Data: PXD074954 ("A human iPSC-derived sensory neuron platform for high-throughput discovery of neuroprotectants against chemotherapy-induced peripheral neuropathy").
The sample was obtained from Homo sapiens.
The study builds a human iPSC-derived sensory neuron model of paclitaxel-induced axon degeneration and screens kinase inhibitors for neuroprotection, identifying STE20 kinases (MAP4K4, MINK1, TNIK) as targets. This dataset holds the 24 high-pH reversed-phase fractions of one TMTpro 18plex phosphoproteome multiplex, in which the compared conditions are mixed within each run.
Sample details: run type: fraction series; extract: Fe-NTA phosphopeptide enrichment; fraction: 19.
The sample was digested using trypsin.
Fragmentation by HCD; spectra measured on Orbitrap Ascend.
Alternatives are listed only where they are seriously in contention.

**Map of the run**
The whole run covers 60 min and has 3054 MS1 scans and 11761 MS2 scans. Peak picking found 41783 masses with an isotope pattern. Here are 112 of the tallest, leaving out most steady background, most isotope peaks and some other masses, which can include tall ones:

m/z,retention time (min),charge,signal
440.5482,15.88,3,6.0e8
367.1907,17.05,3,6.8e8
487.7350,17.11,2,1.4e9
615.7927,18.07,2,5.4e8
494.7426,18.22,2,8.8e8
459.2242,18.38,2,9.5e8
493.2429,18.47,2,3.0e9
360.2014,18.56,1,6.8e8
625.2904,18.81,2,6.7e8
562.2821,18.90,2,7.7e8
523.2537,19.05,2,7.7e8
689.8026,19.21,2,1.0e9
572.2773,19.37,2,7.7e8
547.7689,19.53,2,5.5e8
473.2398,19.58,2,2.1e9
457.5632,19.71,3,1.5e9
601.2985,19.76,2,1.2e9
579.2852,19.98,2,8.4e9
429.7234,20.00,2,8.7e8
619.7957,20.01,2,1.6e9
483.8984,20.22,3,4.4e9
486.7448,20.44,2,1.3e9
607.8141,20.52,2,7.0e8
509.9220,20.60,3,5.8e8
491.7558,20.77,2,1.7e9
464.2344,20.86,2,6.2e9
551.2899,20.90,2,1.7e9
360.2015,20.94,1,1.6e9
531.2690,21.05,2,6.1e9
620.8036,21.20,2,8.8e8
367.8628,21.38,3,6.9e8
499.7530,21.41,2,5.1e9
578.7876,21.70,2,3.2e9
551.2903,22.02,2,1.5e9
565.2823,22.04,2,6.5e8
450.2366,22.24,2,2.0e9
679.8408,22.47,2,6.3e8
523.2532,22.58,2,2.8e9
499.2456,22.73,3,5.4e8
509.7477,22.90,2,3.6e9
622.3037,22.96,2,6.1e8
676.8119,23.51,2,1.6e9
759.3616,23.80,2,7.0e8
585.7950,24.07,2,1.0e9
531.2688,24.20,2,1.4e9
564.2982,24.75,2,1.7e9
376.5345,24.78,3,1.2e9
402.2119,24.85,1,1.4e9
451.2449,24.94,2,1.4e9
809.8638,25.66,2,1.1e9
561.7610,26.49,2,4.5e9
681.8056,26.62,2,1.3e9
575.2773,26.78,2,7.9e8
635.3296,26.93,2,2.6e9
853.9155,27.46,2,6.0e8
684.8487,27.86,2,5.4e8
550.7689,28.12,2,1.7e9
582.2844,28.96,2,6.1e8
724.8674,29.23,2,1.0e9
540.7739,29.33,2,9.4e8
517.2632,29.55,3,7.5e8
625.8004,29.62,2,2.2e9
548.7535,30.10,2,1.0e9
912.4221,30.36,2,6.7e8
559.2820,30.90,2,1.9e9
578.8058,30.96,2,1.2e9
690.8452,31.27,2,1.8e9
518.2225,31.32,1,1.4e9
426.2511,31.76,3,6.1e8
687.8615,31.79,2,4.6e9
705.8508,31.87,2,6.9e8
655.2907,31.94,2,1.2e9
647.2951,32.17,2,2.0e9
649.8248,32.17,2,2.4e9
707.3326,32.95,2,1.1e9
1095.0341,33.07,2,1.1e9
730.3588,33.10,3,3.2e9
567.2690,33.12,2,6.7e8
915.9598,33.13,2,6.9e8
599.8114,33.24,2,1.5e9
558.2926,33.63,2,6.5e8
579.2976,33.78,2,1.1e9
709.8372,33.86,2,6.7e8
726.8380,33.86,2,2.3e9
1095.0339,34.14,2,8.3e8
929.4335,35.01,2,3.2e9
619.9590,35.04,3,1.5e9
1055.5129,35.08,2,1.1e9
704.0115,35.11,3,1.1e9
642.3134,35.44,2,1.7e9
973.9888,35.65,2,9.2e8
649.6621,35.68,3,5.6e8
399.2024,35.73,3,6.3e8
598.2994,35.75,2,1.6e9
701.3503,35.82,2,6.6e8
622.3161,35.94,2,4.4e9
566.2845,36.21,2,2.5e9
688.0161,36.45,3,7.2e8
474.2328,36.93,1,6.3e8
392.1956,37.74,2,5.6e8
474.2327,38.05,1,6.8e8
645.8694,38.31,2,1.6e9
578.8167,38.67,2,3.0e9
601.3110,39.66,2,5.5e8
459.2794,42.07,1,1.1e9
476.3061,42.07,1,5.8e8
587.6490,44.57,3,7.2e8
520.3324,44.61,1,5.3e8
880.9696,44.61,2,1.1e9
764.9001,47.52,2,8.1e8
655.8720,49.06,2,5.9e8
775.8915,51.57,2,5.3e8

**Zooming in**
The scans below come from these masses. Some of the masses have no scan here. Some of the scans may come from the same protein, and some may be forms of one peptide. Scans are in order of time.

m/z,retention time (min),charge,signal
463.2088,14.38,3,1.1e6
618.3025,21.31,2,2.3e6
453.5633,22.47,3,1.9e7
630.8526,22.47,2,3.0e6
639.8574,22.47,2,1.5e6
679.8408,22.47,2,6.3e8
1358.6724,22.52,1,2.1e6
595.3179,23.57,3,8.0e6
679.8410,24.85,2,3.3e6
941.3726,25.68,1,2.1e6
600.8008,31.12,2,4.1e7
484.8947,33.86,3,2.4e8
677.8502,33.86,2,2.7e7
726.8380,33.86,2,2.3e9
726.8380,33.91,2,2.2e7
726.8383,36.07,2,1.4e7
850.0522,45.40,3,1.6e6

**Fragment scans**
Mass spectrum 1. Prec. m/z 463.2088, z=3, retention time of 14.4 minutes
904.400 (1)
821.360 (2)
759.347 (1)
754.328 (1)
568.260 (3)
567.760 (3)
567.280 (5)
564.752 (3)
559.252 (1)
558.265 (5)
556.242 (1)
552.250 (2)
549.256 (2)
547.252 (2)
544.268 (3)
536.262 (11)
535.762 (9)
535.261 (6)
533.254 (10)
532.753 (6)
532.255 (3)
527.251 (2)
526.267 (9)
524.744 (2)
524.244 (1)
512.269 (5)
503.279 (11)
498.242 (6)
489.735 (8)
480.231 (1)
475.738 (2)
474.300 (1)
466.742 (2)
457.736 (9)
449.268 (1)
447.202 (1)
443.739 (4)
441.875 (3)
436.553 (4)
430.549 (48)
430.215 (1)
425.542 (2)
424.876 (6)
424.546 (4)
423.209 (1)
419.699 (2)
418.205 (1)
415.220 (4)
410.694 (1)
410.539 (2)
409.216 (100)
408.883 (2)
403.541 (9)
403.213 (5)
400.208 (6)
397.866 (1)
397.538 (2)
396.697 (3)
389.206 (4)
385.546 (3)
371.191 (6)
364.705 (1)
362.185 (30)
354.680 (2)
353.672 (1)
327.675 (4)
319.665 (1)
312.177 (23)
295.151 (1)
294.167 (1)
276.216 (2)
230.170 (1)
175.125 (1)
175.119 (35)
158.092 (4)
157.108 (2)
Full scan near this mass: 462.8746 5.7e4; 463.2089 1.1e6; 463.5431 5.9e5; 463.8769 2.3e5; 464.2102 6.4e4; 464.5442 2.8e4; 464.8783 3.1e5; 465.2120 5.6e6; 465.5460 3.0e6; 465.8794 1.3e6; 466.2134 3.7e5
Candidate: (+304.21)-M(+15.99)DS(+79.97)RGEHR
Conf.: near certain, 99%
Protein: RNA-binding protein FUS (FUS, P35637)
Marked peaks:
* 157.108 = y1-H2O
* 158.092 = y1-NH3
* 175.119 = y1
* 294.167 = y2-H2O
* 295.151 = y2-NH3
* 312.177 = y2
* 327.675 = y5^2+
* 362.185 = y6-H3PO4^2+
* 419.699 = y7-H3PO4^2+
* 423.209 = y3-H2O
* 430.549 = p-H3PO4^3+
* 441.875 = p-CH4SO^3+
* 480.231 = y4-H2O
* 489.735 = b6-H3PO4^2+
* 498.242 = y4
* 503.279 = b2-CH4SO
* 558.265 = b7-H3PO4^2+
* 567.280 = b2

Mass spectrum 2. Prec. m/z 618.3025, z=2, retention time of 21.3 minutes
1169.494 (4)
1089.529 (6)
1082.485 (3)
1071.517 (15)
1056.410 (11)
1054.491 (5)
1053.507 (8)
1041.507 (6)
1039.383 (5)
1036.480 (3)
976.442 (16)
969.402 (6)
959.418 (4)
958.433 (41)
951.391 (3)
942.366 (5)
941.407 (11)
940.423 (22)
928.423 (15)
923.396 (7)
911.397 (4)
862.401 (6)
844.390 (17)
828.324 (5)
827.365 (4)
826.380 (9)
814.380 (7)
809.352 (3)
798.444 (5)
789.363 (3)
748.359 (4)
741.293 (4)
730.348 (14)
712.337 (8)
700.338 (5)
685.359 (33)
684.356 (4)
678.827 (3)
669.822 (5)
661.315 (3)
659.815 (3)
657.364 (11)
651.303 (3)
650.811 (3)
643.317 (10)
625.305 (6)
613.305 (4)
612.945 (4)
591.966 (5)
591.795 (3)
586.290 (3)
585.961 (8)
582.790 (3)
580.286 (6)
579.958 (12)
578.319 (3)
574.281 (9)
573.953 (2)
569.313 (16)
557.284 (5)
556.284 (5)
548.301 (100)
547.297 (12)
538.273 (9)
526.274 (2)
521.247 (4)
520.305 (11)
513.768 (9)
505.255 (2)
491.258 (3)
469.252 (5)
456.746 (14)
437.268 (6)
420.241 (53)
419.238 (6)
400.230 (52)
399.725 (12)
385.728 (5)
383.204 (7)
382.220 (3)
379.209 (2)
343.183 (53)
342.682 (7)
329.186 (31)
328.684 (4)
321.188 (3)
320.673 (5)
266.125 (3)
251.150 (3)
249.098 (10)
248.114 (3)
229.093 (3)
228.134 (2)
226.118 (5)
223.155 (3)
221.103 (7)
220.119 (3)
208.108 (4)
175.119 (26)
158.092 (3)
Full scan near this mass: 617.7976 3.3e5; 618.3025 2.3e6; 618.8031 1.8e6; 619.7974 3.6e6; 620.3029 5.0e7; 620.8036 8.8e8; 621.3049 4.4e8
Candidate: no reliable match

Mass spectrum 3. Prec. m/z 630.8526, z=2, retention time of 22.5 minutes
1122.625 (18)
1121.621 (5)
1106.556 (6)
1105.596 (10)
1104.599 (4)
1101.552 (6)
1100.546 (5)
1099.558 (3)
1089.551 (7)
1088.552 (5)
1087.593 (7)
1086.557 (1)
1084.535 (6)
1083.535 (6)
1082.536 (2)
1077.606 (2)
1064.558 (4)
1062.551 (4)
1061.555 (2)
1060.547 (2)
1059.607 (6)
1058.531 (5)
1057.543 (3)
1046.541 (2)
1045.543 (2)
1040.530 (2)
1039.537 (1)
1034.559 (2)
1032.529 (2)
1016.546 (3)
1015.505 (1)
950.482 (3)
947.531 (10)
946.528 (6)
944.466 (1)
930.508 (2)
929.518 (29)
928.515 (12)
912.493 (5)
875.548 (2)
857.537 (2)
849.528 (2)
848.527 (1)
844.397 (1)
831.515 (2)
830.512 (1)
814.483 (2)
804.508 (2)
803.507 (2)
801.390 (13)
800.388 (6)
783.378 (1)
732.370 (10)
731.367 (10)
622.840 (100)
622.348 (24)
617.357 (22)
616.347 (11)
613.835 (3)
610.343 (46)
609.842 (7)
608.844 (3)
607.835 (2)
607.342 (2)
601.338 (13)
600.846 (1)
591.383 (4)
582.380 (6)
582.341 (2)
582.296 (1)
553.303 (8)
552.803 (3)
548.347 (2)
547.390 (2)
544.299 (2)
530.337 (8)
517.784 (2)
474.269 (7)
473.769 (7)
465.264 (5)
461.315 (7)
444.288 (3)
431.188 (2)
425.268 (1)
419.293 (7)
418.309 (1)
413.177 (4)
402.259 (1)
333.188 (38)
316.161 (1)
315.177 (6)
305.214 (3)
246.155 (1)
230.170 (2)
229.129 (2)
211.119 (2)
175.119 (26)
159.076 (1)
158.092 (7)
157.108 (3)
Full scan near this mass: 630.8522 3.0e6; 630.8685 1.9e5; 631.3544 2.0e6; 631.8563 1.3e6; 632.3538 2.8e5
Candidate: no reliable match

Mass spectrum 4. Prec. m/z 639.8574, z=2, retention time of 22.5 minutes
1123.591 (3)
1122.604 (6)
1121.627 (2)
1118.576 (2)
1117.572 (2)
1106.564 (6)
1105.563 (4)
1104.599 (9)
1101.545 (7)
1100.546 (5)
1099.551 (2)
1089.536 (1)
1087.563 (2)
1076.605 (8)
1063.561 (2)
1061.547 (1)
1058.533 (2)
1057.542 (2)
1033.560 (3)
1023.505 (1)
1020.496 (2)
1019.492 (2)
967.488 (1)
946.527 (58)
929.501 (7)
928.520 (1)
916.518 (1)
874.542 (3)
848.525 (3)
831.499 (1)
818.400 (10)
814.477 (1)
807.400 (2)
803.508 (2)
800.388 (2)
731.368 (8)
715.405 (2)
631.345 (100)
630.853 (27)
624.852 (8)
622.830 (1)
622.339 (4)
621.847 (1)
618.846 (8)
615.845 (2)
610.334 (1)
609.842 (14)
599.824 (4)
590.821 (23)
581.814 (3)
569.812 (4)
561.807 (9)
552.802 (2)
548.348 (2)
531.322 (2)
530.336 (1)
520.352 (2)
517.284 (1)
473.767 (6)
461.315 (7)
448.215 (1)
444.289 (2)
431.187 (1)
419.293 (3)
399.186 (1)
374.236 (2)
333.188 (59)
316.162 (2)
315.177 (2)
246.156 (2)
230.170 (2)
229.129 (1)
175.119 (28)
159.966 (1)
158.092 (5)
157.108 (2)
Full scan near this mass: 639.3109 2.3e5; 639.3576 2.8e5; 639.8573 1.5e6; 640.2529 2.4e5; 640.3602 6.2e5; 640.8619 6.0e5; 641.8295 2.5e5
Candidate: (+304.21)-RSPSVDSAR
Conf.: near certain, 99%
Protein: Splicing regulator ARVCF (ARVCF, O00192)
Marked peaks:
* 157.108 = y1-H2O
* 158.092 = y1-NH3
* 175.119 = y1
* 229.129 = y2-NH3
* 246.156 = y2
* 315.177 = y3-H2O
* 316.162 = y3-NH3
* 333.188 = y3
* 399.186 = internal PSVD
* 431.187 = y4-NH3
* 448.215 = y4
* 461.315 = b1
* 473.767 = b6^2+
* 517.284 = b7^2+
* 520.352 = a2
* 530.336 = b2-H2O
* 531.322 = b2-NH3
* 548.348 = b2
* 552.802 = b8^2+
* 630.853 = p-H2O^2+
* 631.345 = p-NH3^2+
* 715.405 = b4-NH3
* 731.368 = y7
* 800.388 = y8-H2O
* 803.508 = a5
* 814.477 = b5-NH3
* 818.400 = y8
* 831.499 = b5
* 928.520 = b6-H2O
* 929.501 = b6-NH3
* 946.527 = b6
* 1033.560 = b7
* 1076.605 = a8
* 1087.563 = b8-NH3
* 1104.599 = b8

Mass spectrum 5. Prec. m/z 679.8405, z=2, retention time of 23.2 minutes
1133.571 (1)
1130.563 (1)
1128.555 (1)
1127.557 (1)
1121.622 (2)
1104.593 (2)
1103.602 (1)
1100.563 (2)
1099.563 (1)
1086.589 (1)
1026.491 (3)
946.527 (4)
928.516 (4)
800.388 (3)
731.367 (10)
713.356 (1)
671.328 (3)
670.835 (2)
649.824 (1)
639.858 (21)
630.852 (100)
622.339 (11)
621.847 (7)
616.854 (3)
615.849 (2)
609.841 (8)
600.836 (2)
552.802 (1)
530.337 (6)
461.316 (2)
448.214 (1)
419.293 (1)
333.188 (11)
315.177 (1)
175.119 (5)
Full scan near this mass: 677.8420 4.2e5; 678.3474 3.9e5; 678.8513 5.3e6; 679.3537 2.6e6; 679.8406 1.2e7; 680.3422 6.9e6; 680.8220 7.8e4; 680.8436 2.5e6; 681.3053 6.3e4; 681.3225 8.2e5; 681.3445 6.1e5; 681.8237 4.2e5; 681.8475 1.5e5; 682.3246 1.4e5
Relative to scan 4, this peptide measures about 79.97 Da heavier. Recurring here: scan 4's b1, y1, y3, y4 and y7. Moved by the same mass: scan 4's b6 to 1026.491.
Candidate: (+304.21)-RS(+79.97)PSVDSAR
Conf.: near certain, 99%
Protein: Splicing regulator ARVCF (ARVCF, O00192)
Marked peaks:
* 175.119 = y1
* 315.177 = y3-H2O
* 333.188 = y3
* 448.214 = y4
* 461.316 = b1
* 530.337 = b2-H3PO4
* 630.852 = p-H3PO4^2+
* 670.835 = p-H2O^2+
* 671.328 = p-NH3^2+
* 713.356 = y7-H2O
* 731.367 = y7
* 800.388 = y8-H3PO4
* 928.516 = b6-H3PO4
* 1026.491 = b6
* 1086.589 = b8-H3PO4

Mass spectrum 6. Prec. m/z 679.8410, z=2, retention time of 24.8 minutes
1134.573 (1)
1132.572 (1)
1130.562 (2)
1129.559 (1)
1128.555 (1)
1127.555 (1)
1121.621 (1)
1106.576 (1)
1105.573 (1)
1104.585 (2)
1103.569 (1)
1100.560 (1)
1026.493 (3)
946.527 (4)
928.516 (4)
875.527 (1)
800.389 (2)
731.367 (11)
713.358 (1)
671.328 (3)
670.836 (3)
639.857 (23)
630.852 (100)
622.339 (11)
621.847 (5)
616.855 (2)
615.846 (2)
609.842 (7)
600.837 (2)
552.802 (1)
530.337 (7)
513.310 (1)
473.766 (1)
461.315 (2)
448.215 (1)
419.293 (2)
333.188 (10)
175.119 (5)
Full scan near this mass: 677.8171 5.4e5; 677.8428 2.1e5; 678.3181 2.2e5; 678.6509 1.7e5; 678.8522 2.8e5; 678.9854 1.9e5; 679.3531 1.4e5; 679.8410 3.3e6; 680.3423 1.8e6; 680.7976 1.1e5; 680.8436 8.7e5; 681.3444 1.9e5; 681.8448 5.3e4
Same precursor as scan 5, but 2 min later. Recurring here: scan 5's b1, b6, y1, y3, y4 and y7.
Candidate: (+304.21)-RS(+79.97)PSVDSAR
Conf.: near certain, 99%
Protein: Splicing regulator ARVCF (ARVCF, O00192)
Marked peaks:
* 175.119 = y1
* 333.188 = y3
* 448.215 = y4
* 461.315 = b1
* 530.337 = b2-H3PO4
* 630.852 = p-H3PO4^2+
* 670.836 = p-H2O^2+
* 671.328 = p-NH3^2+
* 713.358 = y7-H2O
* 731.367 = y7
* 800.389 = y8-H3PO4
* 928.516 = b6-H3PO4
* 1026.493 = b6

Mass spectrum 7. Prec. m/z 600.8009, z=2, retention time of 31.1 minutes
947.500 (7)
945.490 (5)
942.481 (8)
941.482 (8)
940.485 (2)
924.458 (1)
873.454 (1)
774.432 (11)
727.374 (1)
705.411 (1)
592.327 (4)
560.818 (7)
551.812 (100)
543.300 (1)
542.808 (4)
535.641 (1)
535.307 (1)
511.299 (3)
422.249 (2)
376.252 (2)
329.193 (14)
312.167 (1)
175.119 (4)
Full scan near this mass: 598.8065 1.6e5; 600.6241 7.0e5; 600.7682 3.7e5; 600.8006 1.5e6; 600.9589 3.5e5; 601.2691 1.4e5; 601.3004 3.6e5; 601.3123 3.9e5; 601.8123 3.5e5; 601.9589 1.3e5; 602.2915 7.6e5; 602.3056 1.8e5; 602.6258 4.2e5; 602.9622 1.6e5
Candidate: (+304.21)-ASELS(+79.97)PGR
Conf.: near certain, 99%
Protein: FAD synthase (FLAD1, Q8NFF5)
Marked peaks:
* 175.119 = y1
* 312.167 = y3-NH3
* 329.193 = y3
* 376.252 = b1
* 511.299 = y5-H3PO4
* 551.812 = p-H3PO4^2+
* 592.327 = b3
* 705.411 = b4
* 727.374 = y7-H3PO4
* 774.432 = b5-H3PO4

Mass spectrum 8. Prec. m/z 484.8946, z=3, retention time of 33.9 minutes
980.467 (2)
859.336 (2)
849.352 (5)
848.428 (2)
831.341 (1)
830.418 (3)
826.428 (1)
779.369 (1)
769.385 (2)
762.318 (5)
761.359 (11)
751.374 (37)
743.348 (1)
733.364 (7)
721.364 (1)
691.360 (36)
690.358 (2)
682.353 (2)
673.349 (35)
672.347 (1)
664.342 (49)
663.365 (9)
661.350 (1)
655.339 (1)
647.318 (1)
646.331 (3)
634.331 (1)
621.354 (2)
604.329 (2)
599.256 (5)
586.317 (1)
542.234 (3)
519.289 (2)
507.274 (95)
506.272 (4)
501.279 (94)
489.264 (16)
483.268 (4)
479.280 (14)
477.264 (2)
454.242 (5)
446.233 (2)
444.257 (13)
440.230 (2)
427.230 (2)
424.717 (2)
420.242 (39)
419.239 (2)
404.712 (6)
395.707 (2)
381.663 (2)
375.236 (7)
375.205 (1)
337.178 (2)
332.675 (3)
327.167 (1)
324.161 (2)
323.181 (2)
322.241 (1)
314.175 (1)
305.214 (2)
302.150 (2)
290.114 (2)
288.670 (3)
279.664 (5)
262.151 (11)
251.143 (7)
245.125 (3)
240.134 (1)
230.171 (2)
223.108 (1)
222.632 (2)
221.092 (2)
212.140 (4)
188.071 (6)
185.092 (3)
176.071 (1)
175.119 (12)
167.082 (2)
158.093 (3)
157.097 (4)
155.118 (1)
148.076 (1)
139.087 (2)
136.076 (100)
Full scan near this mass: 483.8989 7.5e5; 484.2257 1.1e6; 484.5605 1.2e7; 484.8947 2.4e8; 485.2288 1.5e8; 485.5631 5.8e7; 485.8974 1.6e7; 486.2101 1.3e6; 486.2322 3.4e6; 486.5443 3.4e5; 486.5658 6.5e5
Candidate: (+304.21)-DSPSYGS(+79.97)LSR
Conf.: near certain, 99%
Protein: Splicing regulator ARVCF (ARVCF, O00192)
Marked peaks:
* 136.076 = imm Y
* 157.097 = internal SP-CO
* 158.093 = y1-NH3
* 167.082 = internal SP-H2O
* 175.119 = y1
* 185.092 = internal SP
* 221.092 = internal YG
* 222.632 = y4-H3PO4^2+
* 245.125 = y2-NH3
* 251.143 = y5-H3PO4^2+
* 262.151 = y2
* 305.214 = intact tag
* 332.675 = y6-H3PO4^2+
* 375.236 = y3
* 381.663 = y6^2+
* 420.242 = b1
* 424.717 = y8-H3PO4^2+
* 444.257 = y4-H3PO4
* 479.280 = a2
* 489.264 = b2-H2O
* 501.279 = y5-H3PO4
* 507.274 = b2
* 542.234 = y4
* 586.317 = b3-H2O
* 599.256 = y5
* 604.329 = b3
* 663.365 = a4
* 664.342 = y6-H3PO4
* 673.349 = b4-H2O
* 691.360 = b4
* 751.374 = y7-H3PO4
* 762.318 = y6
* 831.341 = y7-H2O
* 848.428 = y8-H3PO4
* 849.352 = y7
* 980.467 = b7-H3PO4

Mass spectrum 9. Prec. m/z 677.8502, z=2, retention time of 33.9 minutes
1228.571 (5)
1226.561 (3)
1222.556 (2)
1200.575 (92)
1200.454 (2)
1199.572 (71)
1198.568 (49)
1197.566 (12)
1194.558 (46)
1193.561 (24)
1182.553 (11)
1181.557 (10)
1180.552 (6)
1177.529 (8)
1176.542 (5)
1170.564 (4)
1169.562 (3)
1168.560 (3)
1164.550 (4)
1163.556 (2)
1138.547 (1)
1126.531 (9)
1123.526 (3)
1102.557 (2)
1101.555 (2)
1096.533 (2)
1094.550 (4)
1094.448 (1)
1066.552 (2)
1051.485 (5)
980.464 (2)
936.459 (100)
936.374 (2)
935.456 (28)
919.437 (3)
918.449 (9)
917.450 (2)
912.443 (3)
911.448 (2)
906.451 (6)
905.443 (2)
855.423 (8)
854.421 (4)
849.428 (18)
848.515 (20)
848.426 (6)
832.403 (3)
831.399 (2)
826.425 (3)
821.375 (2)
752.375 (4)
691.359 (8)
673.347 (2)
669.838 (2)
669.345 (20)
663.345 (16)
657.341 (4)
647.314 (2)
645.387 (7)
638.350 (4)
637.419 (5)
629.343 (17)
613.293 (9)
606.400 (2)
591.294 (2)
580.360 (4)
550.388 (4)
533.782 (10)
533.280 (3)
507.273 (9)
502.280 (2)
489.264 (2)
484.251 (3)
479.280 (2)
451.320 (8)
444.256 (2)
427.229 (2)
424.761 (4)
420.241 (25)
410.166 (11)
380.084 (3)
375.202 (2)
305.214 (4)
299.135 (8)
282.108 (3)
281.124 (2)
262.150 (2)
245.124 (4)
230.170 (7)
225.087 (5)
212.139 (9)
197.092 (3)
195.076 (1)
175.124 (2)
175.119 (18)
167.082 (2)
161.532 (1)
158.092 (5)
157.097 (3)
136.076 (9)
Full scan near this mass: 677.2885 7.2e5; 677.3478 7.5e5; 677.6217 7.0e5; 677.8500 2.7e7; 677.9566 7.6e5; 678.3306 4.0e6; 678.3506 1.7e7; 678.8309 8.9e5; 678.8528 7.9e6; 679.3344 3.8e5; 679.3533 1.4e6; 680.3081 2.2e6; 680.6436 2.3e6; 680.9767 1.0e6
Relative to scan 8, this peptide measures about 97.98 Da lighter. Recurring here: scan 8's b1, b2, b4, y1 and y2. Moved by the same mass: scan 8's y4 to 444.256.
Candidate: (+304.21)-DSPSYGS(-18.01)LSR
Conf.: very likely, 90%
Protein: Splicing regulator ARVCF (ARVCF, O00192)
Marked peaks:
* 136.076 = imm Y
* 158.092 = y1-NH3
* 175.119 = y1
* 245.124 = y2-NH3
* 262.150 = y2
* 305.214 = intact tag
* 420.241 = b1
* 427.229 = y4-NH3
* 444.256 = y4
* 479.280 = a2
* 484.251 = y5-NH3
* 489.264 = b2-H2O
* 507.273 = b2
* 647.314 = y6-NH3
* 673.347 = b4-H2O
* 691.359 = b4
* 826.425 = a5
* 831.399 = y8-NH3
* 848.426 = y8
* 854.421 = b5
* 911.448 = b6
* 917.450 = y9-H2O
* 935.456 = y9
* 980.464 = b7

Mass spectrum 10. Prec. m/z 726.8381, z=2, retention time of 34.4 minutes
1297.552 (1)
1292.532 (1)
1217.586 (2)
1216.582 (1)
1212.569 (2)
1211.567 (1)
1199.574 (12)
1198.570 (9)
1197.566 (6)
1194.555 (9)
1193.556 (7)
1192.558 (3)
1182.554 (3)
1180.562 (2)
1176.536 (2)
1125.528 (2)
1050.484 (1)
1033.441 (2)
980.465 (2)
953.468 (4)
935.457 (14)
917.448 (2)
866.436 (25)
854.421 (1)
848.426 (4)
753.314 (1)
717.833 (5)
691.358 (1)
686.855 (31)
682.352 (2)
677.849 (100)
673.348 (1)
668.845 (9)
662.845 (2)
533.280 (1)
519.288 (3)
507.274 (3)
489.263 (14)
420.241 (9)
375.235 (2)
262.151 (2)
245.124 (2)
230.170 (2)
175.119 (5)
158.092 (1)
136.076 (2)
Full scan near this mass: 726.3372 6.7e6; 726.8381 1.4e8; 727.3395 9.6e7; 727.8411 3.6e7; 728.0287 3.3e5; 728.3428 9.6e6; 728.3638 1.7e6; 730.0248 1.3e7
The same neutral mass as scan 8, in a different charge state and at about the same time. A modification may sit on another residue here, which would move the fragments between the two sites. Recurring here: scan 8's b1, y1, y2 and y3.
Candidate: (+304.21)-DS(+79.97)PSYGSLSR
Conf.: very likely, 95%
Protein: Splicing regulator ARVCF (ARVCF, O00192)
Marked peaks:
* 136.076 = imm Y
* 158.092 = y1-NH3
* 175.119 = y1
* 245.124 = y2-NH3
* 262.151 = y2
* 375.235 = y3
* 420.241 = b1
* 489.263 = b2-H3PO4
* 519.288 = y5
* 673.348 = b4-H3PO4
* 677.849 = p-H3PO4^2+
* 682.352 = y6
* 717.833 = p-H2O^2+
* 753.314 = b4-H2O
* 848.426 = y8-H2O
* 866.436 = y8
* 935.457 = y9-H3PO4
* 980.465 = b7-H3PO4
* 1033.441 = y9

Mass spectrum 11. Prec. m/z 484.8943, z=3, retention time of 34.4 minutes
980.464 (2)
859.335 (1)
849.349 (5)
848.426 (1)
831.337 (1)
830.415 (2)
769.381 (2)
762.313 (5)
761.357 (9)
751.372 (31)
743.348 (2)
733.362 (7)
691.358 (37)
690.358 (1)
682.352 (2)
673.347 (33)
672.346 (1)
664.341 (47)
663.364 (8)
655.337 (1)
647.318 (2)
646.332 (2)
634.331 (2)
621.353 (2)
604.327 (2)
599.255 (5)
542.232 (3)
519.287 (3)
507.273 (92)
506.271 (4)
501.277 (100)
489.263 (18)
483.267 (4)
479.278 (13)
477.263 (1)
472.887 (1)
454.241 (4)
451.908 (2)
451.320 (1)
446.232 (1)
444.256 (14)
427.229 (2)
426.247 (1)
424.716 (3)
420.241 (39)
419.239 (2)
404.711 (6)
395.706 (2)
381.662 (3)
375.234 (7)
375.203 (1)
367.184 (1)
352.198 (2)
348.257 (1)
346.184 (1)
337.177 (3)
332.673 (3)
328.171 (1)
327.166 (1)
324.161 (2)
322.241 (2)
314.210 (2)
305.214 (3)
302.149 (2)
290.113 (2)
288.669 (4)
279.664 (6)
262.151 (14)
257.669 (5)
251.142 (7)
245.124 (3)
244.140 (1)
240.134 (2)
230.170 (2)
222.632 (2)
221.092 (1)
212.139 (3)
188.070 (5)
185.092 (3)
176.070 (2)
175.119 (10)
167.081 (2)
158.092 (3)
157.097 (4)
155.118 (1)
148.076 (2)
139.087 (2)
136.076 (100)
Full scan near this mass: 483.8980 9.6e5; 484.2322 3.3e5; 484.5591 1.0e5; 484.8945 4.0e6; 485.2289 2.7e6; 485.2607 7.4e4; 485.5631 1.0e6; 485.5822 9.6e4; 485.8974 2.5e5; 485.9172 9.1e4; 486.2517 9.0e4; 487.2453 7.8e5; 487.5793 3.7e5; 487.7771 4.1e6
Same neutral mass as scan 10, in a different charge state and at about the same time. A modification may sit on another residue here, which would move the fragments between the two sites. Shared peaks include scan 10's b1, y1, y2 and y3.
Candidate: (+304.21)-DSPSYGS(+79.97)LSR
Conf.: near certain, 99%
Protein: Splicing regulator ARVCF (ARVCF, O00192)
Marked peaks:
* 136.076 = imm Y
* 157.097 = internal SP-CO
* 158.092 = y1-NH3
* 167.081 = internal SP-H2O
* 175.119 = y1
* 185.092 = internal SP
* 221.092 = internal YG
* 222.632 = y4-H3PO4^2+
* 244.140 = y2-H2O
* 245.124 = y2-NH3
* 251.142 = y5-H3PO4^2+
* 262.151 = y2
* 305.214 = intact tag
* 332.673 = y6-H3PO4^2+
* 375.234 = y3
* 381.662 = y6^2+
* 420.241 = b1
* 424.716 = y8-H3PO4^2+
* 444.256 = y4-H3PO4
* 479.278 = a2
* 489.263 = b2-H2O
* 501.277 = y5-H3PO4
* 507.273 = b2
* 542.232 = y4
* 599.255 = y5
* 604.327 = b3
* 663.364 = a4
* 664.341 = y6-H3PO4
* 673.347 = b4-H2O
* 691.358 = b4
* 751.372 = y7-H3PO4
* 762.313 = y6
* 831.337 = y7-H2O
* 848.426 = y8-H3PO4
* 849.349 = y7
* 980.464 = b7-H3PO4

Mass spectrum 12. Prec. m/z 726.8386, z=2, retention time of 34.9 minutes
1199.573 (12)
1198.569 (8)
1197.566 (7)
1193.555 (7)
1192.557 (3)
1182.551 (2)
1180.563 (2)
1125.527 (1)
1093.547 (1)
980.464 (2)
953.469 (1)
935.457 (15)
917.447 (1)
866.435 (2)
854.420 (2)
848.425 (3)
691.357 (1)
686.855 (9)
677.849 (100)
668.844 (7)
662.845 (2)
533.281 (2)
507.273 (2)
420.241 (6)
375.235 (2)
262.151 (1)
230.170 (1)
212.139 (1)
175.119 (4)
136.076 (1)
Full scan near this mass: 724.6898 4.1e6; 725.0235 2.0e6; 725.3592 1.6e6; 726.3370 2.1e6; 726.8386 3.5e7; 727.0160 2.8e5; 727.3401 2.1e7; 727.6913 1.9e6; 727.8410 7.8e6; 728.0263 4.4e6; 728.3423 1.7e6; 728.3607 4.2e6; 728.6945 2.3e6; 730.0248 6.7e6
Same neutral mass as scan 8, at another charge. The peaks in common include that scan's b1, b2, b4, y1, y2 and y3.
Candidate: (+304.21)-DSPSYGS(+79.97)LSR
Conf.: near certain, 99%
Protein: Splicing regulator ARVCF (ARVCF, O00192)
Marked peaks:
* 136.076 = imm Y
* 175.119 = y1
* 262.151 = y2
* 375.235 = y3
* 420.241 = b1
* 507.273 = b2
* 677.849 = p-H3PO4^2+
* 691.357 = b4
* 848.425 = y8-H3PO4
* 854.420 = b5
* 935.457 = y9-H3PO4
* 980.464 = b7-H3PO4
* 1093.547 = b8-H3PO4

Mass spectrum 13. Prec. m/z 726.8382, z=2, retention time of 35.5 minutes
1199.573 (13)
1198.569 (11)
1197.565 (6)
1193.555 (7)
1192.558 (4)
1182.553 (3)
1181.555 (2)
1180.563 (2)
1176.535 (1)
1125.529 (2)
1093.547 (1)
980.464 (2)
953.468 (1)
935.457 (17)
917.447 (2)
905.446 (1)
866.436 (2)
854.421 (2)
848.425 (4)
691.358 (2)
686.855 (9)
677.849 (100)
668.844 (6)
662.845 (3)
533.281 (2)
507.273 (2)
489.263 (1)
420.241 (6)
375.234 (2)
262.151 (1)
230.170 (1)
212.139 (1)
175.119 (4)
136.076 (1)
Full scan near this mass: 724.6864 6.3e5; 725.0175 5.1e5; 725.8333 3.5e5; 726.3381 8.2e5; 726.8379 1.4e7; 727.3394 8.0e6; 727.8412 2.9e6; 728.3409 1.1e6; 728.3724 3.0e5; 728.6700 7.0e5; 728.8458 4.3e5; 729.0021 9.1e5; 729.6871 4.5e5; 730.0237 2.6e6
Same neutral mass as scan 8, in a different charge state, but 2 min later. Shared peaks include scan 8's b1, b2, b4, y1, y2 and y3.
Candidate: (+304.21)-DSPSYGS(+79.97)LSR
Conf.: near certain, 98%
Protein: Splicing regulator ARVCF (ARVCF, O00192)
Marked peaks:
* 136.076 = imm Y
* 175.119 = y1
* 262.151 = y2
* 375.234 = y3
* 420.241 = b1
* 489.263 = b2-H2O
* 507.273 = b2
* 677.849 = p-H3PO4^2+
* 691.358 = b4
* 848.425 = y8-H3PO4
* 854.421 = b5
* 935.457 = y9-H3PO4
* 980.464 = b7-H3PO4
* 1093.547 = b8-H3PO4

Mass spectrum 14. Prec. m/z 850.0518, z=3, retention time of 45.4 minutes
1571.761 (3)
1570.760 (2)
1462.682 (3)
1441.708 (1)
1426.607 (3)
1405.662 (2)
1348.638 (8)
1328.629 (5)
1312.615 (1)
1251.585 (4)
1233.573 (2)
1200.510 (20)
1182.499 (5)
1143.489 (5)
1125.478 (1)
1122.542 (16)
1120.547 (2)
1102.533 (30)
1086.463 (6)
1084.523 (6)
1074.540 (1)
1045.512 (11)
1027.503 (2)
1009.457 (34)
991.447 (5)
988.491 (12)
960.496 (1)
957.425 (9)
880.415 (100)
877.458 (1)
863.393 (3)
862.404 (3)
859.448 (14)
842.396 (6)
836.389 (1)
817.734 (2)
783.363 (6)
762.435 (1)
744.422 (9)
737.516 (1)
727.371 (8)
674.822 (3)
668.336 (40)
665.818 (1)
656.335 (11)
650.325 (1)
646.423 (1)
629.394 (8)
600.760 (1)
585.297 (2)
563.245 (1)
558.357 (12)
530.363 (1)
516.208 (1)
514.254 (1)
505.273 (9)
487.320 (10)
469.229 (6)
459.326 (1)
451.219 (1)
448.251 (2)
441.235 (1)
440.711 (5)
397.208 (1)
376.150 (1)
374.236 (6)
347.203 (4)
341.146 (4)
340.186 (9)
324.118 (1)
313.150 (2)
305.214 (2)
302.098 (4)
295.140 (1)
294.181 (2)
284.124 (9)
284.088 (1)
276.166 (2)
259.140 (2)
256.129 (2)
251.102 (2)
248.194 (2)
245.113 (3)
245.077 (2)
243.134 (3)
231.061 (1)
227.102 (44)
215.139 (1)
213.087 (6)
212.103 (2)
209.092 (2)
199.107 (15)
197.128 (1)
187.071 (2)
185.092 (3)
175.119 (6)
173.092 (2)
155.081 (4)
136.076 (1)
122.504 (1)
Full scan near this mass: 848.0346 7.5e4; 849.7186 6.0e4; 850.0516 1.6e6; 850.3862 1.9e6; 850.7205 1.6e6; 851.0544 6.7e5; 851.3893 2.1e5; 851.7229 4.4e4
Candidate: (+304.21)-S(+79.97)LAADDEGGPELEPDYGTATR
Conf.: near certain, 99%
Protein: Splicing regulator ARVCF (ARVCF, O00192)
Marked peaks:
* 136.076 = imm Y
* 155.081 = internal GP
* 173.092 = internal TA
* 175.119 = y1
* 185.092 = internal PD-CO
* 187.071 = internal AD
* 199.107 = internal PE-CO
* 209.092 = internal PE-H2O
* 212.103 = internal GGP
* 213.087 = internal PD
* 215.139 = internal EL-CO
* 227.102 = internal PE
* 231.061 = internal DD
* 243.134 = internal EL
* 245.077 = internal DE
* 259.140 = y2-NH3
* 276.166 = y2
* 284.124 = internal GPE
* 302.098 = internal ADD
* 305.214 = intact tag
* 340.186 = internal PEL
* 341.146 = internal EGGP
* 347.203 = y3
* 376.150 = internal PDY
* 397.208 = internal GPEL
* 440.711 = y8^2+
* 448.251 = y4
* 469.229 = internal PELE
* 487.320 = b2-H3PO4
* 505.273 = y5
* 558.357 = b3-H3PO4
* 585.297 = b2
* 629.394 = b4-H3PO4
* 650.325 = y6-H2O
* 656.335 = b3
* 665.818 = y12-H2O^2+
* 668.336 = y6
* 674.822 = y12^2+
* 727.371 = b4
* 744.422 = b5-H3PO4
* 783.363 = y7
* 842.396 = b5
* 859.448 = b6-H3PO4
* 862.404 = y8-H2O
* 863.393 = y8-NH3
* 880.415 = y8
* 957.425 = b6
* 988.491 = b7-H3PO4
* 991.447 = y9-H2O
* 1009.457 = y9
* 1045.512 = b8-H3PO4
* 1086.463 = b7
* 1102.533 = b9-H3PO4
* 1122.542 = y10
* 1125.478 = b8-H2O
* 1143.489 = b8
* 1182.499 = b9-H2O
* 1200.510 = b9
* 1233.573 = y11-H2O
* 1251.585 = y11
* 1328.629 = b11-H3PO4
* 1348.638 = y12
* 1405.662 = y13
* 1426.607 = b11
* 1441.708 = b12-H3PO4
* 1462.682 = y14
* 1570.760 = b13-H3PO4
* 1571.761 = b13-H3PO4 iso1

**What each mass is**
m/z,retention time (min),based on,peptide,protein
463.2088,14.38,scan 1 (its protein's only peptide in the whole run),(+304.21)-M(+15.99)DS(+79.97)RGEHR,FUS (rests on one peptide)
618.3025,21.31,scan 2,unknown,-
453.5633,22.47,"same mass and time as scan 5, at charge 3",(+304.21)-RS(+79.97)PSVDSAR,ARVCF
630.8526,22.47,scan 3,unknown,-
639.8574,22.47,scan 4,(+304.21)-RSPSVDSAR,ARVCF
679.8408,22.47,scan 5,(+304.21)-RS(+79.97)PSVDSAR,ARVCF
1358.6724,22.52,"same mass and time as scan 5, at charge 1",(+304.21)-RS(+79.97)PSVDSAR,ARVCF
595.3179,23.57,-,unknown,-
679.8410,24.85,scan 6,(+304.21)-RS(+79.97)PSVDSAR,ARVCF
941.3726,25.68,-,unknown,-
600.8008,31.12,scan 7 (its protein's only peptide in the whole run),(+304.21)-ASELS(+79.97)PGR,FLAD1 (rests on one peptide)
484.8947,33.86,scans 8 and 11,(+304.21)-DSPSYGS(+79.97)LSR,ARVCF
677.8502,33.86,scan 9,(+304.21)-DSPSYGS(-18.01)LSR,ARVCF
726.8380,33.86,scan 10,(+304.21)-DS(+79.97)PSYGSLSR,ARVCF
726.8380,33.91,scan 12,(+304.21)-DSPSYGS(+79.97)LSR,ARVCF
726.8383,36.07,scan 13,(+304.21)-DSPSYGS(+79.97)LSR,ARVCF
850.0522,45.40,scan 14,(+304.21)-S(+79.97)LAADDEGGPELEPDYGTATR,ARVCF

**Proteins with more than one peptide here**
- Scans 4, 5, 6, 8, 9, 10, 11, 12, 13 and 14: 3 peptides of Splicing regulator ARVCF (ARVCF, O00192). These scans cover residues 197-206, 267-287 and 342-350 of its 962 residues.